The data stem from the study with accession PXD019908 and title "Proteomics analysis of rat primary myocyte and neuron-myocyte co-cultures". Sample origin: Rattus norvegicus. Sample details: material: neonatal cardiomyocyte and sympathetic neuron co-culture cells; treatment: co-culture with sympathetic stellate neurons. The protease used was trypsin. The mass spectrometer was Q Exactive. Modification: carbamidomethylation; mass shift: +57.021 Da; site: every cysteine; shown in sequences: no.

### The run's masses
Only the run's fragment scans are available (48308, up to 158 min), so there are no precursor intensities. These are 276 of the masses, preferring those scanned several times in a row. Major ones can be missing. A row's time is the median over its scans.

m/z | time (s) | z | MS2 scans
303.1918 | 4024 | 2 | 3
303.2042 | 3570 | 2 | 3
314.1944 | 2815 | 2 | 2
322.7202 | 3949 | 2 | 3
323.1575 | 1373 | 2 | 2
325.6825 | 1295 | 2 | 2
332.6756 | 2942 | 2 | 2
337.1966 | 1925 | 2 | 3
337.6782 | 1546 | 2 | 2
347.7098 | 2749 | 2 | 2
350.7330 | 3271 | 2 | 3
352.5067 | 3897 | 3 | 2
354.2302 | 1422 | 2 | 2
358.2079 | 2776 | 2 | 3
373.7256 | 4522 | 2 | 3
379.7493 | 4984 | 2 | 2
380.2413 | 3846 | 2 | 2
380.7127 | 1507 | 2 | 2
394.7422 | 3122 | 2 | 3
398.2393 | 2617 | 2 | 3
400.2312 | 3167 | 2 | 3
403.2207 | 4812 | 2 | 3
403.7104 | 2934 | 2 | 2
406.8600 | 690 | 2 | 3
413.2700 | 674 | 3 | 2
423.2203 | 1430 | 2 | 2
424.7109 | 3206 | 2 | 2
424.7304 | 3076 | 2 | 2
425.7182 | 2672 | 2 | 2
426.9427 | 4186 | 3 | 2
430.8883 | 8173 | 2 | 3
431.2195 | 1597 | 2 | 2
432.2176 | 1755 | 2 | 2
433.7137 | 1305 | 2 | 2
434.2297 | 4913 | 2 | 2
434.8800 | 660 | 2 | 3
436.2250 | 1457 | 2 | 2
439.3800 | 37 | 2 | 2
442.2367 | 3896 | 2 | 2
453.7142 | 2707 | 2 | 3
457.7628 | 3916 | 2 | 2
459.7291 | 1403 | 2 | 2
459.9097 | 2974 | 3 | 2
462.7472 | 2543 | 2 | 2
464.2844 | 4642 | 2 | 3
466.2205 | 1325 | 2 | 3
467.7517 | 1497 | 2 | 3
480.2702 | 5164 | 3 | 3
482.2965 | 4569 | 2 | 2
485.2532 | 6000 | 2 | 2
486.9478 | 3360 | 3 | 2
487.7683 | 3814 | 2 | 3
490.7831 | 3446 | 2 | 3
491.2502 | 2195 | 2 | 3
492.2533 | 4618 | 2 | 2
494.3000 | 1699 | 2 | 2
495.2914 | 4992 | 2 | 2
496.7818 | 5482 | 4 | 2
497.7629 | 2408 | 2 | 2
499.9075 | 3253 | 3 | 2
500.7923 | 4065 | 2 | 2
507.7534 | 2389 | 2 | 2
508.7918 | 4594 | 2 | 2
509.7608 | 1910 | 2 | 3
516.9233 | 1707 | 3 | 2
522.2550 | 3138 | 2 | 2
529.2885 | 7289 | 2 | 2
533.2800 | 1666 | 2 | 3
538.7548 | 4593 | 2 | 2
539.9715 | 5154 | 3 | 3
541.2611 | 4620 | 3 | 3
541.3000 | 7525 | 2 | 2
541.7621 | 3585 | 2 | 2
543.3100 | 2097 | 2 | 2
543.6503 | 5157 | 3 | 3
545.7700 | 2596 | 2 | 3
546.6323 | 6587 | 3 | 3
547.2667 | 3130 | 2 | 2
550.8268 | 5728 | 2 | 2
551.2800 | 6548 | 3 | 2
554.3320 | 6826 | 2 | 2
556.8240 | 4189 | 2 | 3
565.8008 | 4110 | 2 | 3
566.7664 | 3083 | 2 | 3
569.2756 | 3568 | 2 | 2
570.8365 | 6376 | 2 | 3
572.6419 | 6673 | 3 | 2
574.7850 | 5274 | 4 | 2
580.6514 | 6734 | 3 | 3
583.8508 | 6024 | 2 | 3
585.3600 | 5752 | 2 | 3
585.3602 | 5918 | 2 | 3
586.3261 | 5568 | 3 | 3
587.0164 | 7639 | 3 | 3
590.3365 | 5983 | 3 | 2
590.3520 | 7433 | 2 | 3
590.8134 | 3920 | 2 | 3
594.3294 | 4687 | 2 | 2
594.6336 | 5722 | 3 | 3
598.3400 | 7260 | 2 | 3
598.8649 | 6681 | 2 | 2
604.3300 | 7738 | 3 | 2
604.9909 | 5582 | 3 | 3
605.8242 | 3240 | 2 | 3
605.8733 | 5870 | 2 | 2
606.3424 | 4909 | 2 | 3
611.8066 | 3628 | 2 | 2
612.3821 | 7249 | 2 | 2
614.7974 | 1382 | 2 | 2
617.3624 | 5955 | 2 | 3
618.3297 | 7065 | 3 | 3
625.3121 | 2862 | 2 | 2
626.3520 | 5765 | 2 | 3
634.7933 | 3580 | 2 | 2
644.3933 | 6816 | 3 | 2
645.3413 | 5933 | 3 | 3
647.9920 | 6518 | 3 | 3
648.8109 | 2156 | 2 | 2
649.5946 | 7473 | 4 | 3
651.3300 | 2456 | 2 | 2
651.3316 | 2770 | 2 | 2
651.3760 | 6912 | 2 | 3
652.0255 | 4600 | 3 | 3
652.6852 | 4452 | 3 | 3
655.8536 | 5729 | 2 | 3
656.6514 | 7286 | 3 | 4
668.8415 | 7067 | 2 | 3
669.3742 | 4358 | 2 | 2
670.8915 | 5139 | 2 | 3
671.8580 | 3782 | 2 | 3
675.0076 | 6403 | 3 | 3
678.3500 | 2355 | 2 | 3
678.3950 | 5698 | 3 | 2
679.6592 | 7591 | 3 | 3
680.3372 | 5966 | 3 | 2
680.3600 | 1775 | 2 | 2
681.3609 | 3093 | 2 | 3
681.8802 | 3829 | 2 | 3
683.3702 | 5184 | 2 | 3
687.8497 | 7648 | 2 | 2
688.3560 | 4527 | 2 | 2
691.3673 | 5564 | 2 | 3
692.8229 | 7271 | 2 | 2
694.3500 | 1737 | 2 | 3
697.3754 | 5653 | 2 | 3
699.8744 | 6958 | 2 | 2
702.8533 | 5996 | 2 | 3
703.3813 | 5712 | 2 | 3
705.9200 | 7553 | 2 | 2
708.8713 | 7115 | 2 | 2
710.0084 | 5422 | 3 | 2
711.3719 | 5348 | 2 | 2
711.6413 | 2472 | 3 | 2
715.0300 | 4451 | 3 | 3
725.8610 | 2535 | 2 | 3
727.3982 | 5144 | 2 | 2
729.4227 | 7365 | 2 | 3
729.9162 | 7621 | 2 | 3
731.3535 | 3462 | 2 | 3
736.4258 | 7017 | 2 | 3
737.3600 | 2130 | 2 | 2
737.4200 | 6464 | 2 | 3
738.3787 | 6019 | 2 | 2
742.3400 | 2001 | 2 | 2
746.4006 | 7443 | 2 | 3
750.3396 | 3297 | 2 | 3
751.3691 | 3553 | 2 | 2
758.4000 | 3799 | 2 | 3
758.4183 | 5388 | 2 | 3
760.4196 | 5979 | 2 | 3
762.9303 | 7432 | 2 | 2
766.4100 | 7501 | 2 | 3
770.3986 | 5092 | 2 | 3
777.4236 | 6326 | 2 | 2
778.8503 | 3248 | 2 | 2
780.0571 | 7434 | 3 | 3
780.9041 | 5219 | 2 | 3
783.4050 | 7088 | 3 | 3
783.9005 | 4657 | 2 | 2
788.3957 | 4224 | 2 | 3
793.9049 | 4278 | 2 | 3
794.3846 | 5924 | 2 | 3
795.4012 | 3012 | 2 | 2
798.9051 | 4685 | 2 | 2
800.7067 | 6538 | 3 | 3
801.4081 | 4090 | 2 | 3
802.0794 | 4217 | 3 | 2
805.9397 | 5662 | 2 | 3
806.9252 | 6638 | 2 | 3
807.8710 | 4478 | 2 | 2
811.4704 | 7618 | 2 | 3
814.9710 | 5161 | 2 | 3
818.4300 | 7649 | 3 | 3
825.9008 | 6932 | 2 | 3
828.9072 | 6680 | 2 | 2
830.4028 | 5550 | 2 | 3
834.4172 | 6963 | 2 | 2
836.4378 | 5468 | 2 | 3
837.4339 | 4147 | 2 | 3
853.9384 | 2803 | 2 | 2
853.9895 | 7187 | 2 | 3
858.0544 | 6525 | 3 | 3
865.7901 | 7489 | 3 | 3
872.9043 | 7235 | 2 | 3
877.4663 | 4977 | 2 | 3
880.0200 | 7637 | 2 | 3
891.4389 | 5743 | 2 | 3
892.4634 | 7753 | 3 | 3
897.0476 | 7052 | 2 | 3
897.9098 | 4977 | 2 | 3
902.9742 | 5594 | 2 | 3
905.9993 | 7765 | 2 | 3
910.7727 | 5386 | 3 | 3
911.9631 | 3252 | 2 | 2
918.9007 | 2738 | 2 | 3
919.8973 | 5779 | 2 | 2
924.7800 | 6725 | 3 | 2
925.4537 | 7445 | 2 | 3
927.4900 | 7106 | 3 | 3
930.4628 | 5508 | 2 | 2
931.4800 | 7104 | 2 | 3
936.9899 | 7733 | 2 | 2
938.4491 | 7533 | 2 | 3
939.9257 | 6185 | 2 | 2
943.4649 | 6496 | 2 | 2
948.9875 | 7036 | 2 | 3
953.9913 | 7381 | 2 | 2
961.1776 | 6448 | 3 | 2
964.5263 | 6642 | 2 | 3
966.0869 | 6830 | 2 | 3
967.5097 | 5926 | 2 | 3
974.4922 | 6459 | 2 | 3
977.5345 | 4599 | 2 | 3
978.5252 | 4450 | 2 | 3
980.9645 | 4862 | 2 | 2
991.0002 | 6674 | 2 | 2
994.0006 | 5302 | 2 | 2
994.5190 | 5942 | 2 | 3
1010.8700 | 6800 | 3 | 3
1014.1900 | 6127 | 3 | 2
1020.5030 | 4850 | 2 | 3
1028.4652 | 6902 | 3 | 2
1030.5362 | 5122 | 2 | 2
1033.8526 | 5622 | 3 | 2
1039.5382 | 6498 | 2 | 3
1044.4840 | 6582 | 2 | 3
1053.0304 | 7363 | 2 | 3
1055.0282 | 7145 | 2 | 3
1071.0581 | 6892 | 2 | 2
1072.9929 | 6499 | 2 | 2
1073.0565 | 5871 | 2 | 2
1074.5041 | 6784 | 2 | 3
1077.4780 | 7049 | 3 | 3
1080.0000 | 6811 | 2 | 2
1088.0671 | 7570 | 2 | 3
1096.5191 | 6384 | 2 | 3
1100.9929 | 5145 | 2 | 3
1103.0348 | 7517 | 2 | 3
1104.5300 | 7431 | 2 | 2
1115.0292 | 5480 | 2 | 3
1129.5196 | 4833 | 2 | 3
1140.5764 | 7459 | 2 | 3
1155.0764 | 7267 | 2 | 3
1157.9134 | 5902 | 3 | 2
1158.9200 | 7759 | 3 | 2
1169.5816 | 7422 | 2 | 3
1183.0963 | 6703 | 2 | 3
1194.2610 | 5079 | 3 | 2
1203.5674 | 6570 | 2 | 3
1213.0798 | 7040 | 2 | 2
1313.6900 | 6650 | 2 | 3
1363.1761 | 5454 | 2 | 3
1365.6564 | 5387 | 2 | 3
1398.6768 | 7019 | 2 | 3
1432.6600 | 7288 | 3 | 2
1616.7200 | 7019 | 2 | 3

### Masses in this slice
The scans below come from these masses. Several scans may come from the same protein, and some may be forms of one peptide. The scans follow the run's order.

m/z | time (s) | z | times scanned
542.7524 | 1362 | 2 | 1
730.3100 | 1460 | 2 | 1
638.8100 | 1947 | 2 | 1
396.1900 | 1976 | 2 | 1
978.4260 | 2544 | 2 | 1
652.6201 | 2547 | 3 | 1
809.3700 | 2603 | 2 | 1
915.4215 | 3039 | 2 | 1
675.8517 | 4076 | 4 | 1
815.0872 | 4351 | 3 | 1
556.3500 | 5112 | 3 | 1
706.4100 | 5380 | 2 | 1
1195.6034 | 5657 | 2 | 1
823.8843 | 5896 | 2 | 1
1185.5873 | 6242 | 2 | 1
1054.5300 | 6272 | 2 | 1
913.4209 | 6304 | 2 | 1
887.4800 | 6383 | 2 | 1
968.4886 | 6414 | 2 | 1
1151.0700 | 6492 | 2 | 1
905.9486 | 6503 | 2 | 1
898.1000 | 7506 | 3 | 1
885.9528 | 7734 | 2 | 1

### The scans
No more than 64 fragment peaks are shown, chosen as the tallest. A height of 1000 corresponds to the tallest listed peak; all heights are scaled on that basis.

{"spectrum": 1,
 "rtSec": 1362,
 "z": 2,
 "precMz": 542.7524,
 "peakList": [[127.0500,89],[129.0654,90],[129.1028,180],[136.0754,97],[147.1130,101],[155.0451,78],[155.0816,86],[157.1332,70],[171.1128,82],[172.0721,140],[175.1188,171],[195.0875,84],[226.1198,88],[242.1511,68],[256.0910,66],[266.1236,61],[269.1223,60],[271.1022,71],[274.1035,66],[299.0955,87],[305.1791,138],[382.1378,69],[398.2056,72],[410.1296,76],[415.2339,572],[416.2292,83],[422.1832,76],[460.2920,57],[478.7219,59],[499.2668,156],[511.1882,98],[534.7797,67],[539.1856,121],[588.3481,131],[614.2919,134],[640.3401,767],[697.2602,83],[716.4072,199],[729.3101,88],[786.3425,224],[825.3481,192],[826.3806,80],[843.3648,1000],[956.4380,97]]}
Explained peaks: 147.1130 [y1], 305.1791 [y3], 499.2668 [y5], 614.2919 [y6], 729.3101 [y7], 786.3425 [y8], 843.3648 [y9], 422.1832 [y9^2], 956.4380 [y10], 478.7219 [y10^2], 129.0654 [b2], 242.1511 [b3], 129.1028 [y1-18], 825.3481 [y9-18]
Putative peptide: GALGGDDGHGTK (0.99)

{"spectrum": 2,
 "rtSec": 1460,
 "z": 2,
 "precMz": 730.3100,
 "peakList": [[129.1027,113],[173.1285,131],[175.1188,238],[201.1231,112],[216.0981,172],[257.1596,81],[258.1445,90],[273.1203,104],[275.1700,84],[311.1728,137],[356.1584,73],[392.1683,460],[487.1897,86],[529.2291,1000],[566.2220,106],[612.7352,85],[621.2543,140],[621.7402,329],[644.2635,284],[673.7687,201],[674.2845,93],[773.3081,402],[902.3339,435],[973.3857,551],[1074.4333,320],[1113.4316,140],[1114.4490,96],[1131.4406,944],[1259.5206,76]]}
Explained peaks: 175.1188 [y1], 392.1683 [y3], 529.2291 [y4], 644.2635 [y5], 773.3081 [y6], 902.3339 [y7], 973.3857 [y8], 487.1897 [y8^2], 1074.4333 [y9], 1131.4406 [y10], 566.2220 [y10^2], 1259.5206 [y11], 673.7687 [y12^2], 201.1231 [b2], 1113.4316 [y10-18], 621.2543 [y11-18^2], 621.7402 [y11-17^2], 311.1728 [b3-18], 173.1285 [a2], 216.0981 [int(SQ)], 273.1203 [int(SQG)]
Putative peptide: LSQGTAEEDHGCR (0.90)

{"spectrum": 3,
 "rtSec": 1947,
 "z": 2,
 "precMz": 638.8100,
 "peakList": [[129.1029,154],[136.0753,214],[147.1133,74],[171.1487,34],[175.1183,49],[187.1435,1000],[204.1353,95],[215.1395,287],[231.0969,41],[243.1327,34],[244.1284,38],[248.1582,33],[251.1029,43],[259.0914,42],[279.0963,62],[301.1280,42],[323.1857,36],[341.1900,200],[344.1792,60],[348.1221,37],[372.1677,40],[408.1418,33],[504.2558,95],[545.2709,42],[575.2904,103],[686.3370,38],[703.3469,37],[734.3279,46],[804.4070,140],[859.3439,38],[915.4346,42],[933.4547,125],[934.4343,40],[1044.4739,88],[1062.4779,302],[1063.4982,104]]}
Explained peaks: 147.1133 [y1], 204.1353 [y2], 341.1900 [y3], 504.2558 [y4], 575.2904 [y5], 703.3469 [y6], 804.4070 [y7], 933.4547 [y8], 1062.4779 [y9], 215.1395 [b2], 344.1792 [b3], 129.1029 [y1-18], 686.3370 [y6-17], 915.4346 [y8-18], 1044.4739 [y9-18], 187.1435 [a2], 231.0969 [int(ET)], 243.1327 [int(LE)], 259.0914 [int(EE)], 301.1280 [int(YH)], 372.1677 [int(AYH)], 136.0753 [Y immonium]
Putative peptide: TLEETQAYHGK (0.99)

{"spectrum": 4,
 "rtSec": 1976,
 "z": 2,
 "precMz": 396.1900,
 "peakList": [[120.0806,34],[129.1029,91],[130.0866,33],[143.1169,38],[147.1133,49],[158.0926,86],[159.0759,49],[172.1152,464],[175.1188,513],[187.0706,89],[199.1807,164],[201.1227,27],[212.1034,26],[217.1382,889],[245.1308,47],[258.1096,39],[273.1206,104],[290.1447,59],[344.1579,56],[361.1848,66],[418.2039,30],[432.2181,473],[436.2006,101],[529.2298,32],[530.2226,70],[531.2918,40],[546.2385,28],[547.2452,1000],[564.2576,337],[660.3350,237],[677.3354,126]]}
Explained peaks: 175.1188 [y1], 290.1447 [y2], 547.2452 [y5], 660.3350 [y6], 245.1308 [b2], 158.0926 [y1-17], 273.1206 [y2-17], 529.2298 [y5-18], 530.2226 [y5-17], 217.1382 [a2], 258.1096 [int(GAE)]
Putative peptide: MIGAEDR (0.70)

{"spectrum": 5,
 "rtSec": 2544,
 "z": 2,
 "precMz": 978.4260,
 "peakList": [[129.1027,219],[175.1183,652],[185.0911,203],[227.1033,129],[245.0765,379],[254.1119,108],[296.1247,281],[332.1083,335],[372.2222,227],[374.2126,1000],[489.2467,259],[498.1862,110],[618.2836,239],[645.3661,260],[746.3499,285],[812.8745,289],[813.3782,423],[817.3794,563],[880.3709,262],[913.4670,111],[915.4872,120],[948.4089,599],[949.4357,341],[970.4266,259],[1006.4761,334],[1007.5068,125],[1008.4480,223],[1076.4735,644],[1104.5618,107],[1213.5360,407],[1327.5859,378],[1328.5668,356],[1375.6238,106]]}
Explained peaks: 175.1183 [y1], 374.2126 [y3], 489.2467 [y4], 618.2836 [y5], 746.3499 [y6], 817.3794 [y7], 948.4089 [y8], 1076.4735 [y9], 1213.5360 [y10], 1327.5859 [y11], 812.8745 [y14^2], 245.0765 [b2], 332.1083 [b3], 880.3709 [b8], 1008.4480 [b9], 498.1862 [b5-18], 185.0911 [int(SP)], 813.3782 [y14^2 13C]
Putative peptide: DESPSINHQMAQEDAQR (0.99)

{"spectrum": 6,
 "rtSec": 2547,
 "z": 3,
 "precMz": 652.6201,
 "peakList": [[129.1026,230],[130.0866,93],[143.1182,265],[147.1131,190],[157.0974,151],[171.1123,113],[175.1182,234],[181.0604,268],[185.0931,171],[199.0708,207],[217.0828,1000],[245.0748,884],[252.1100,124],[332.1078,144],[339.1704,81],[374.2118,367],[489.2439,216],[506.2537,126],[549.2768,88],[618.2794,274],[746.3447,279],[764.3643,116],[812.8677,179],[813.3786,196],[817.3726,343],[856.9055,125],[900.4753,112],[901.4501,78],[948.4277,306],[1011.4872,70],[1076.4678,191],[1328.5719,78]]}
The same neutral mass as scan 5, in a different charge state and at about the same time. Shared peaks include that scan's y3, y4, y5, y6, y7, y8, y9 and y14^2.
Explained peaks: 175.1182 [y1], 374.2118 [y3], 489.2439 [y4], 618.2794 [y5], 746.3447 [y6], 817.3726 [y7], 948.4277 [y8], 1076.4678 [y9], 764.3643 [y13^2], 812.8677 [y14^2], 245.0748 [b2], 332.1078 [b3], 217.0828 [a2], 252.1100 [int(NH)], 549.2768 [int(PSINH)]
Putative peptide: DESPSINHQMAQEDAQR (0.99)

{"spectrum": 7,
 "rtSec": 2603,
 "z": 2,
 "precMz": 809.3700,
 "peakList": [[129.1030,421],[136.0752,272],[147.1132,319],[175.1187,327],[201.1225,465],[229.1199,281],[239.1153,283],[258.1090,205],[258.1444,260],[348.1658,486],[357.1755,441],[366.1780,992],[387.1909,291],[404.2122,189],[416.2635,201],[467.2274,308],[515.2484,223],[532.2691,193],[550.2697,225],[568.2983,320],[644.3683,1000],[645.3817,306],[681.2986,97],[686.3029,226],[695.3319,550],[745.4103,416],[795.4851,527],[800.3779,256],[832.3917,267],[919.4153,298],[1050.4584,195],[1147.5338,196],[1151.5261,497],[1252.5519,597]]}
Explained peaks: 147.1132 [y1], 404.2122 [y3], 532.2691 [y4], 695.3319 [y5], 832.3917 [y6], 919.4153 [y7], 1050.4584 [y8], 1151.5261 [y9], 1252.5519 [y10], 229.1199 [b2], 366.1780 [b3], 467.2274 [b4], 129.1030 [y1-18], 258.1444 [y2-18], 387.1909 [y3-17], 515.2484 [y4-17], 686.3029 [y11-18^2], 348.1658 [b3-18], 550.2697 [b5-18], 681.2986 [b6-18], 201.1225 [a2], 800.3779 [precursor-18^2], 239.1153 [int(HT)], 258.1090 [int(QE)], 136.0752 [Y immonium]
Putative peptide: DLHTTMSHYQQEK (0.99)

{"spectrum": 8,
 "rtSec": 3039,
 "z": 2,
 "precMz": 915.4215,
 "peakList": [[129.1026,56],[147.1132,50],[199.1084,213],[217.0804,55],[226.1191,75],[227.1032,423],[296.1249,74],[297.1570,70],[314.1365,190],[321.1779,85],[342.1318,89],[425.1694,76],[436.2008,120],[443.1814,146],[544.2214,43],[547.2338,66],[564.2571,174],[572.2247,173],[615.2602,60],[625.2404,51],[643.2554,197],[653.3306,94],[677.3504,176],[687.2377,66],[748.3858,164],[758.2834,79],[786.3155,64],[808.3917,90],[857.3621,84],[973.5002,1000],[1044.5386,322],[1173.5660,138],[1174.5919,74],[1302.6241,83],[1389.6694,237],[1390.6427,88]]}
Explained peaks: 147.1132 [y1], 321.1779 [y3], 436.2008 [y4], 564.2571 [y5], 677.3504 [y6], 748.3858 [y7], 973.5002 [y9], 1044.5386 [y10], 1173.5660 [y11], 1302.6241 [y12], 1389.6694 [y13], 808.3917 [y15^2], 786.3155 [b7], 857.3621 [b8], 129.1026 [y1-18], 547.2338 [y5-17], 199.1084 [int(PE-28)], 226.1191 [int(PQ)], 227.1032 [int(PE)], 296.1249 [int(PES-18)], 297.1570 [int(APQ)], 314.1365 [int(PES)], 342.1318 [int(DPE)], 443.1814 [int(PESE)], 572.2247 [int(PESEE)], 643.2554 [int(PESEEA)], 653.3306 [int(PQALQD)]
Putative peptide: VDPESEEAPQALQDSSK (0.99)

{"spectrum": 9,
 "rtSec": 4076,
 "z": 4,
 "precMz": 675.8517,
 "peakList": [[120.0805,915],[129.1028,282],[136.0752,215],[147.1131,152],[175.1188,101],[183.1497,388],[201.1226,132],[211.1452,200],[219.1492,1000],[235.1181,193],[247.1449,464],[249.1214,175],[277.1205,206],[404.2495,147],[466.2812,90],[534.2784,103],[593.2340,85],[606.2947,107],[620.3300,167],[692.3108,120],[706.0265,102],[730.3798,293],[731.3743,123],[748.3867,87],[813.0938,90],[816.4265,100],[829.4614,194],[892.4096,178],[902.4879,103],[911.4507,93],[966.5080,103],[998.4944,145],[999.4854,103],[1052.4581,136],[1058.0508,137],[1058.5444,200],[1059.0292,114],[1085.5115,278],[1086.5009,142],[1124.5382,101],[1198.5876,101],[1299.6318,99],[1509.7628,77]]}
Explained peaks: 147.1131 [y1], 404.2495 [y3], 620.3300 [y5], 748.3867 [y6], 911.4507 [y7], 998.4944 [y8], 1085.5115 [y9], 1198.5876 [y10], 1299.6318 [y11], 1509.7628 [y13], 1058.0508 [y18^2], 247.1449 [b2], 129.1028 [y1-18], 730.3798 [y6-18], 219.1492 [a2], 183.1497 [int(PL-28)], 201.1226 [int(LS)], 211.1452 [int(PL)], 235.1181 [int(PH)], 277.1205 [int(FE)], 120.0805 [F immonium], 136.0752 [Y immonium], 1058.5444 [y18^2 13C]
Putative peptide: VFEPLPHENKPLTLSSYQTDKEK (0.99)

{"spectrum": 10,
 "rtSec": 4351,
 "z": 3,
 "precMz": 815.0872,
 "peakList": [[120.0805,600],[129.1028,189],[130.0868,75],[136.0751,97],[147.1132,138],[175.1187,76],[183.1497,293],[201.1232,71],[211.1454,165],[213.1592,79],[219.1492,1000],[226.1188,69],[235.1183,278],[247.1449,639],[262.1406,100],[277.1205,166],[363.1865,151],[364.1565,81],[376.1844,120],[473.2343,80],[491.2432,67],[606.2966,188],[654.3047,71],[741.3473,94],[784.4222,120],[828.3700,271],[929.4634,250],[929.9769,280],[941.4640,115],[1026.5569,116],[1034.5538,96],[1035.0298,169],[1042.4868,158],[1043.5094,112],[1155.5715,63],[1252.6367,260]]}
Against scan 9, this peptide measures about 257.14 Da lighter. Recurring here: that scan's b2 and y1. Moved by the same mass: that scan's y5 to 363.1865 (y3 here), y6 to 491.2432 (y4 here), y7 to 654.3047 (y5 here), y8 to 741.3473 (y6 here), y9 to 828.3700 (y7 here).
Explained peaks: 147.1132 [y1], 262.1406 [y2], 363.1865 [y3], 491.2432 [y4], 654.3047 [y5], 741.3473 [y6], 828.3700 [y7], 941.4640 [y8], 1042.4868 [y9], 1155.5715 [y10], 1252.6367 [y11], 929.4634 [y16^2], 1034.5538 [y18^2], 247.1449 [b2], 376.1844 [b3], 473.2343 [b4], 129.1028 [y1-18], 130.0868 [y1-17], 219.1492 [a2], 183.1497 [int(PL-28)], 201.1232 [int(LS)], 211.1454 [int(PL)], 235.1183 [int(PH)], 606.2966 [int(PHENK)], 120.0805 [F immonium], 136.0751 [Y immonium]
Putative peptide: VFEPLPHENKPLTLSSYQTDK (0.99)

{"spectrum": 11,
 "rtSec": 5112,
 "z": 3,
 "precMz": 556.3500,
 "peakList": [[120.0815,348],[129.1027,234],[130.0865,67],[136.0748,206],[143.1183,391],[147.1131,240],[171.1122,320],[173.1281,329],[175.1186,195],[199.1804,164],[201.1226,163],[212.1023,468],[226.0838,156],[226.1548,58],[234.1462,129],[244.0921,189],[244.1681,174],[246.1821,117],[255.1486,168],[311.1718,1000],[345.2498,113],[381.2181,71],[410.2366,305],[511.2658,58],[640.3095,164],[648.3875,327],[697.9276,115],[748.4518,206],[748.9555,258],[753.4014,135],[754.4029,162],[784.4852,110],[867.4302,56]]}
Explained peaks: none made
Putative peptide: not identified

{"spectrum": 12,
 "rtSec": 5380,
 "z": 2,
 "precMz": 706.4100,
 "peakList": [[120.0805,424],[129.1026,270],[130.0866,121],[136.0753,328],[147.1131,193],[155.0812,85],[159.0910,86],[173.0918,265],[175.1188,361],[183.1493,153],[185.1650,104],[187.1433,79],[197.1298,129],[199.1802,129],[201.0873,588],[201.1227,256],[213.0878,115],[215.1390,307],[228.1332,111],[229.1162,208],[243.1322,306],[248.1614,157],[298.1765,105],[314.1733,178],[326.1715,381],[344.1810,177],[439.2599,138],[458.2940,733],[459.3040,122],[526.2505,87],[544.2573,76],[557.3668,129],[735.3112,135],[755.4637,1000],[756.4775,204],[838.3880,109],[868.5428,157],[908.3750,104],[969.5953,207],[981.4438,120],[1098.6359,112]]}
Explained peaks: 147.1131 [y1], 248.1614 [y2], 458.2940 [y4], 755.4637 [y7], 868.5428 [y8], 969.5953 [y9], 1098.6359 [y10], 201.0873 [b2], 314.1733 [b3], 544.2573 [b5], 129.1026 [y1-18], 130.0866 [y1-17], 526.2505 [b5-18], 173.0918 [a2], 187.1433 [int(TL-28)], 197.1298 [int(TL-18)], 201.1227 [int(SL)], 215.1390 [int(TL)], 243.1322 [int(EL)], 298.1765 [int(LPS)], 326.1715 [int(LET-18)], 344.1810 [int(LET)]
Putative peptide: AELETLPSLPITK (0.90)

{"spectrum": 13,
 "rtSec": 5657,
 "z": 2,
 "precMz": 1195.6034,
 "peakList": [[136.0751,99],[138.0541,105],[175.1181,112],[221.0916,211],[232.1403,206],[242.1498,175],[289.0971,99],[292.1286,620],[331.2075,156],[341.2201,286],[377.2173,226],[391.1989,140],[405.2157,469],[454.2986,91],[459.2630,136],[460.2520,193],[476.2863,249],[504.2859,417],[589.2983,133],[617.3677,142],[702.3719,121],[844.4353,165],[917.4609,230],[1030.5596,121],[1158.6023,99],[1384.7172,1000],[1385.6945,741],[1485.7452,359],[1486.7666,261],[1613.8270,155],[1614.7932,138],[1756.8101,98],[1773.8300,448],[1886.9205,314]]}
Explained peaks: 175.1181 [y1], 232.1403 [y2], 331.2075 [y3], 460.2520 [y4], 589.2983 [y5], 702.3719 [y6], 917.4609 [y8], 1030.5596 [y9], 1158.6023 [y10], 1384.7172 [y12], 1485.7452 [y13], 1613.8270 [y14], 1773.8300 [y15], 1886.9205 [y16], 221.0916 [b2], 292.1286 [b3], 405.2157 [b4], 504.2859 [b5], 617.3677 [b6], 1756.8101 [y15-17], 377.2173 [a4], 476.2863 [a5], 242.1498 [int(QI)], 289.0971 [int(CQ)], 341.2201 [int(GALV)], 136.0751 [Y immonium]
Putative peptide: YGALVICQTPEQITNLEEVGR (0.99)

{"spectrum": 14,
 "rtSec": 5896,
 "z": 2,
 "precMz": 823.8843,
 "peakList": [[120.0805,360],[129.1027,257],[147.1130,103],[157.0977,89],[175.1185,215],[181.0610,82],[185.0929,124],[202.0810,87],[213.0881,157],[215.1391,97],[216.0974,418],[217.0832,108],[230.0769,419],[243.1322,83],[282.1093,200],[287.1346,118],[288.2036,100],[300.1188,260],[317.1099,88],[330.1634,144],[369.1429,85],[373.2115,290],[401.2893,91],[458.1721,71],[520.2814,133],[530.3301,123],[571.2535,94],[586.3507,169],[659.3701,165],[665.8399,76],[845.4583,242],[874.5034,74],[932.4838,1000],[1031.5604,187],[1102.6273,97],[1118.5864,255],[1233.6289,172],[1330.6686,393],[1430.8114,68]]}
Explained peaks: 175.1185 [y1], 288.2036 [y2], 401.2893 [y3], 530.3301 [y4], 659.3701 [y5], 845.4583 [y6], 932.4838 [y7], 1031.5604 [y8], 1118.5864 [y9], 1233.6289 [y10], 1330.6686 [y11], 665.8399 [y11^2], 230.0769 [b2], 317.1099 [b3], 202.0810 [a2], 157.0977 [int(SP-28)], 185.0929 [int(SP)], 213.0881 [int(PD)], 215.1391 [int(EL-28)], 243.1322 [int(EL)], 282.1093 [int(SPD-18)], 300.1188 [int(SPD)]
Putative peptide: DNSPDSVSWEELLR (0.99)

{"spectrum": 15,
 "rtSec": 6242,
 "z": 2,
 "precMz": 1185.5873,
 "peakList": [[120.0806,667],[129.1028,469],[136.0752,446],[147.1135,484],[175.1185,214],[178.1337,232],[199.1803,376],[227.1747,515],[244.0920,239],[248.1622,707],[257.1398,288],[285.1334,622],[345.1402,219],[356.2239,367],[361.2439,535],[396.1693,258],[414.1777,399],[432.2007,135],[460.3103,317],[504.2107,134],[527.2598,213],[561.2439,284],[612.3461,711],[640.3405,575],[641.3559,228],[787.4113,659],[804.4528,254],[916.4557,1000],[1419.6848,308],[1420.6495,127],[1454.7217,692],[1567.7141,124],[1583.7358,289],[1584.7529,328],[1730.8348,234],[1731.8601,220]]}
Explained peaks: 147.1135 [y1], 248.1622 [y2], 361.2439 [y3], 460.3103 [y4], 804.4528 [y7], 1454.7217 [y12], 1583.7358 [y13], 1730.8348 [y14], 227.1747 [b2], 356.2239 [b3], 640.3405 [b5], 787.4113 [b6], 916.4557 [b7], 1419.6848 [b11], 129.1028 [y1-18], 199.1803 [a2], 244.0920 [int(NE)], 257.1398 [int(FH-28)], 285.1334 [int(FH)], 345.1402 [int(TNE)], 396.1693 [int(EFH-18)], 414.1777 [int(EFH)], 432.2007 [int(FHF)], 504.2107 [int(PNEY)], 527.2598 [int(LEFH)], 561.2439 [int(EFHF)], 120.0806 [F immonium], 136.0752 [Y immonium]
Putative peptide: ILEFHFEPNEYFTNEVLTK (0.99)

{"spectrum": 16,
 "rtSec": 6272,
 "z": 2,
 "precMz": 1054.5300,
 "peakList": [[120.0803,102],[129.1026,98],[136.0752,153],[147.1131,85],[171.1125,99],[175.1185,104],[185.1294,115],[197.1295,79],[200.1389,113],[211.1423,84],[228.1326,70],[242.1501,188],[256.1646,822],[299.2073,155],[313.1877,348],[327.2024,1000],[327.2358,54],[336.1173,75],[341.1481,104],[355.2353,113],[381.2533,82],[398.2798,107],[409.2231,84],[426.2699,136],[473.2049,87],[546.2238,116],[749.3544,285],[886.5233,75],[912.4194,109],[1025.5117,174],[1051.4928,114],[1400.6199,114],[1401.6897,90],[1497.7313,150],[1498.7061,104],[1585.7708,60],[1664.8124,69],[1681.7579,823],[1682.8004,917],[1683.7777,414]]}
Explained peaks: 175.1185 [y1], 409.2231 [y3], 912.4194 [y7], 1025.5117 [y8], 749.3544 [y12^2], 256.1646 [b3], 327.2024 [b4], 426.2699 [b5], 299.2073 [a4], 171.1125 [int(AV)], 185.1294 [int(AI)], 197.1295 [int(VP)], 355.2353 [int(AIAV)], 473.2049 [int(PPYD)], 120.0803 [F immonium], 136.0752 [Y immonium]
Putative peptide: AAIAVPSPPYDITCLESFR isolated at M+1 (0.90)

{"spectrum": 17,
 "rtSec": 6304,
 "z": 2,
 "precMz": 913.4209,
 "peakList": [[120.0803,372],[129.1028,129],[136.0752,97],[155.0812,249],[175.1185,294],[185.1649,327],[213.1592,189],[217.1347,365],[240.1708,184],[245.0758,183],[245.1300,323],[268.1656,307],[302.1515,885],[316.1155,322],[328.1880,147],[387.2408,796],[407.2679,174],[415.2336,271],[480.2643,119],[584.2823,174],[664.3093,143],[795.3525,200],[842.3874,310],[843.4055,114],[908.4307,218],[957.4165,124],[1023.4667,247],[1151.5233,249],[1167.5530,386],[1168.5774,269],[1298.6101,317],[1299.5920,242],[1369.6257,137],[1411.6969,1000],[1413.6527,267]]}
Explained peaks: 175.1185 [y1], 664.3093 [y5], 795.3525 [y6], 908.4307 [y7], 1023.4667 [y8], 1151.5233 [y9], 1298.6101 [y10], 1369.6257 [y11], 213.1592 [b2], 328.1880 [b3], 185.1649 [a2], 316.1155 [int(DEA)], 120.0803 [F immonium]
Putative peptide: LVDEAFQDLMTEVCR (0.99)

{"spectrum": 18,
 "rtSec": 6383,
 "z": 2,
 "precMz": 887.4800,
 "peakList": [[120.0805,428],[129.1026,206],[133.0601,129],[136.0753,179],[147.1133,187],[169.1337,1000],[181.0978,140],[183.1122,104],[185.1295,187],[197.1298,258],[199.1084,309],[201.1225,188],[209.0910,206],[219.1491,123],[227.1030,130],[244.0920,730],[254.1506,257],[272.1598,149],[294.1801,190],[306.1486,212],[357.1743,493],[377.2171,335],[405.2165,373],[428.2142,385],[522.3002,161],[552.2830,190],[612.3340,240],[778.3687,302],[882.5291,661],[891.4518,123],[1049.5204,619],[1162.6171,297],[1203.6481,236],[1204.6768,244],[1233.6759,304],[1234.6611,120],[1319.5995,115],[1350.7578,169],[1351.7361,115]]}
Explained peaks: 147.1133 [y1], 778.3687 [y7], 891.4518 [y8], 1049.5204 [y10], 1162.6171 [y11], 244.0920 [b2], 357.1743 [b3], 428.2142 [b4], 612.3340 [b6], 129.1026 [y1-18], 254.1506 [int(IGT-18)], 272.1598 [int(IGT)]
Putative peptide: DQLALAIGTLGENMSLK (0.90)

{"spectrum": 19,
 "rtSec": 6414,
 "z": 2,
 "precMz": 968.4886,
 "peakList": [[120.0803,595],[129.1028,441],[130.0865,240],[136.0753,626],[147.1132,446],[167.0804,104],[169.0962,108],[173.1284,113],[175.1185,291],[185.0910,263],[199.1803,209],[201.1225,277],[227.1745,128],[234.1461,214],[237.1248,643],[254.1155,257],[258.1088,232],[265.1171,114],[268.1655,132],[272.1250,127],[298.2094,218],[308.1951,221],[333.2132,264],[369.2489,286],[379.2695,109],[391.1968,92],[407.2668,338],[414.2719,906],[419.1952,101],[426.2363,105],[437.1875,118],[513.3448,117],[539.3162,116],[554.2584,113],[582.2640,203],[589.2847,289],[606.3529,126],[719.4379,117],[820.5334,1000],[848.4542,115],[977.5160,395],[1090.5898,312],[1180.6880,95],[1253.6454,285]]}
Explained peaks: 147.1132 [y1], 234.1461 [y2], 333.2132 [y3], 606.3529 [y6], 719.4379 [y7], 977.5160 [y9], 1090.5898 [y10], 1253.6454 [y11], 265.1171 [b2], 129.1028 [y1-18], 130.0865 [y1-17], 414.2719 [y4-18], 237.1248 [a2], 167.0804 [int(PS-18)], 173.1284 [int(IS-28)], 185.0910 [int(PS)], 201.1225 [int(IS)], 254.1155 [int(PSS-18)], 272.1250 [int(PSS)], 419.1952 [int(PSSF)], 120.0803 [F immonium], 136.0753 [Y immonium]
Putative peptide: TYPSSFYLEEISSVVSK (0.90)

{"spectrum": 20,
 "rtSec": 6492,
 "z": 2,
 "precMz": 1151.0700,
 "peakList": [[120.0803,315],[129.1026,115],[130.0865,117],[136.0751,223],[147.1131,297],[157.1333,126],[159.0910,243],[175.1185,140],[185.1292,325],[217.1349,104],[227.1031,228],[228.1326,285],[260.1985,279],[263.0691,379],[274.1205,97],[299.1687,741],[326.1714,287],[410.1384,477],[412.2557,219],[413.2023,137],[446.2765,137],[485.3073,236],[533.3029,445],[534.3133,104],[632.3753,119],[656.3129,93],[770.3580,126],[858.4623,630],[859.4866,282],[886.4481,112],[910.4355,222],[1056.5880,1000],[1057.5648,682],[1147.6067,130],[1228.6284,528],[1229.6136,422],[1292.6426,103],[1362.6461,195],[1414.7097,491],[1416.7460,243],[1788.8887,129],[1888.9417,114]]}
Explained peaks: 147.1131 [y1], 260.1985 [y2], 446.2765 [y3], 533.3029 [y4], 632.3753 [y5], 858.4623 [y7], 1056.5880 [y9], 1228.6284 [y11], 1414.7097 [y12], 185.1292 [b2], 299.1687 [b3], 412.2557 [b4], 886.4481 [b8], 129.1026 [y1-18], 130.0865 [y1-17], 656.3129 [b6-17], 770.3580 [b7-17], 157.1333 [a2], 227.1031 [int(PE)], 228.1326 [int(LN)], 274.1205 [int(SW)], 326.1714 [int(PEV)], 413.2023 [int(PEVS)], 159.0910 [W immonium]
Putative peptide: ALNLTCNVWGDPTPEVSWLK isolated at M+1 (0.98)

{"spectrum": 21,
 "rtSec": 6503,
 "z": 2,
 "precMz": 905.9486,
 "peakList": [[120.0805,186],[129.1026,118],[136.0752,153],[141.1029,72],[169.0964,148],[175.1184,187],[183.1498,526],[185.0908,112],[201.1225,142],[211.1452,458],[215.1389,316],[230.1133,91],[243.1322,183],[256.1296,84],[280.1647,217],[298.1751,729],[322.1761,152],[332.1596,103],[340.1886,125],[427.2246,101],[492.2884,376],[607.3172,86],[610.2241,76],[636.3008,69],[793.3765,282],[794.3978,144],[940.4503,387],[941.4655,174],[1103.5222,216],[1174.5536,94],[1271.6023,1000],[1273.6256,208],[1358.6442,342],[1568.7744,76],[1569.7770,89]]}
Explained peaks: 175.1184 [y1], 492.2884 [y4], 607.3172 [y5], 793.3765 [y7], 940.4503 [y8], 1103.5222 [y9], 1174.5536 [y10], 1271.6023 [y11], 636.3008 [y11^2], 1358.6442 [y12], 1568.7744 [y14], 243.1322 [b2], 340.1886 [b3], 322.1761 [b3-18], 215.1389 [a2], 141.1029 [int(PA-28)], 169.0964 [int(PA)], 183.1498 [int(LP-28)], 185.0908 [int(SP)], 201.1225 [int(LS)], 211.1452 [int(LP)], 256.1296 [int(SPA)], 280.1647 [int(PLS-18)], 298.1751 [int(PLS)], 332.1596 [int(PAY)], 120.0805 [F immonium], 136.0752 [Y immonium], 1569.7770 [y14 13C]
Putative peptide: ELPLSPAYFGEDGIFR (0.99)

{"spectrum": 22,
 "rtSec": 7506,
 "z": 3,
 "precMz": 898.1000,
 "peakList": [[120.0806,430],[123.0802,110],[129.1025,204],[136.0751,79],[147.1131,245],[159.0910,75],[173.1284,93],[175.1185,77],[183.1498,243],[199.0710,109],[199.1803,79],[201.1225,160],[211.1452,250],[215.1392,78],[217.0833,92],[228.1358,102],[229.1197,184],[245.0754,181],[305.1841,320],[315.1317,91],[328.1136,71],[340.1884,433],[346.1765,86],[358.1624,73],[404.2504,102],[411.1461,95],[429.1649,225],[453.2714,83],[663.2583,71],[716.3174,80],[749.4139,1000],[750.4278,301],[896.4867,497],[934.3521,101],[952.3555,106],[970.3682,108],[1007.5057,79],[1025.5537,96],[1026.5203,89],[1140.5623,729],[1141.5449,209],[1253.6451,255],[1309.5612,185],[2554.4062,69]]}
Explained peaks: none made
Putative peptide: unidentified

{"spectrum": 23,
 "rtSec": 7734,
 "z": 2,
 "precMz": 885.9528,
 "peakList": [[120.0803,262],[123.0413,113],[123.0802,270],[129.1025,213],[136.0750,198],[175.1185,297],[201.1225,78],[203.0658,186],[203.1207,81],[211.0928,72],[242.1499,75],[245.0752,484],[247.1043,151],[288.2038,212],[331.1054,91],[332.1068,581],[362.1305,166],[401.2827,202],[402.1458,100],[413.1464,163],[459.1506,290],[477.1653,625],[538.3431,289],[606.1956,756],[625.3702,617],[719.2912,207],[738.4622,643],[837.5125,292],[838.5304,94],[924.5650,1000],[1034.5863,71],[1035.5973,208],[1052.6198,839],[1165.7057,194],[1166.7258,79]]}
Explained peaks: 175.1185 [y1], 288.2038 [y2], 401.2827 [y3], 538.3431 [y4], 625.3702 [y5], 738.4622 [y6], 924.5650 [y8], 1052.6198 [y9], 1165.7057 [y10], 362.1305 [b3], 477.1653 [b4], 606.1956 [b5], 719.2912 [b6], 1035.5973 [y9-17], 459.1506 [b4-18], 247.1043 [a2], 201.1225 [int(IS)], 203.0658 [int(SD)], 242.1499 [int(LQ)], 245.0752 [int(DE)], 332.1068 [int(SDE)], 136.0750 [Y immonium]
Putative peptide: [Gln->pyro-Glu]-QYSDELQSVISHLLR (0.99)

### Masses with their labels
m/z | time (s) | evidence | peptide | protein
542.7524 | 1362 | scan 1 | GALGGDDGHGTK | Pbxip1
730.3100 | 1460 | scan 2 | LSQGTAEEDHGCR | Mrc2
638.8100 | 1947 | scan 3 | TLEETQAYHGK | Myom1
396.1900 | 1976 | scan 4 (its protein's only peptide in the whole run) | MIGAEDR (uncertain) | Akip1, if the peptide is right (rests on one peptide)
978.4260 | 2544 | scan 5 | DESPSINHQMAQEDAQR | Anxa7
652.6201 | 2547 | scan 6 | DESPSINHQMAQEDAQR | Anxa7
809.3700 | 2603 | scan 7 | DLHTTMSHYQQEK | Myom1
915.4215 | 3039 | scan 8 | VDPESEEAPQALQDSSK | Pbxip1
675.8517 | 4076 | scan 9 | VFEPLPHENKPLTLSSYQTDKEK | Cstb
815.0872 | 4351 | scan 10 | VFEPLPHENKPLTLSSYQTDK | Cstb
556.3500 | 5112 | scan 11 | unassigned | -
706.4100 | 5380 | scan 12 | AELETLPSLPITK | Papss2
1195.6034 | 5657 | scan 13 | YGALVICQTPEQITNLEEVGR | Tsfm
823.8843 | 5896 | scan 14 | DNSPDSVSWEELLR | Pbxip1
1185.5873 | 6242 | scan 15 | ILEFHFEPNEYFTNEVLTK | Nap1l1
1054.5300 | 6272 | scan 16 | AAIAVPSPPYDITCLESFR isolated at M+1 | Myom1
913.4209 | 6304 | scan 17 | LVDEAFQDLMTEVCR | Myom1
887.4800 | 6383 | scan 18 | DQLALAIGTLGENMSLK | Tsfm
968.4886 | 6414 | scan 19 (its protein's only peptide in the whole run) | TYPSSFYLEEISSVVSK | Tefm (rests on one peptide)
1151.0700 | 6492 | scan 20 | ALNLTCNVWGDPTPEVSWLK isolated at M+1 | Myom1
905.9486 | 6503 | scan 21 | ELPLSPAYFGEDGIFR | Pbxip1
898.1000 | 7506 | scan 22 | unassigned | -
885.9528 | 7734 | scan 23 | [Gln->pyro-Glu]-QYSDELQSVISHLLR | Snx4

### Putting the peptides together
- Scans 1, 8, 14 and 21: 4 peptides of Pre-B-cell leukemia transcription factor-interacting protein 1 (Pbxip1, A2VD12). These scans cover residues 30-46, 83-94, 557-570 and 626-641 of its 722 residues.
- Scans 3, 7, 16, 17 and 20: 5 peptides of Myomesin 1 (Myom1, A0ABK0L9T6). These scans cover residues 21-33, 261-271, 836-854, 1350-1364 and 1496-1515 of its 1592 residues.
- Scans 9 and 10: 2 peptides of Cystatin-B (Cstb, P01041). These scans cover residues 69-91 of its 98 residues.
- Scans 13 and 18: 2 peptides of Elongation factor Ts, mitochondrial (Tsfm, Q9QYU2). These scans cover residues 183-199 and 233-253 of its 324 residues.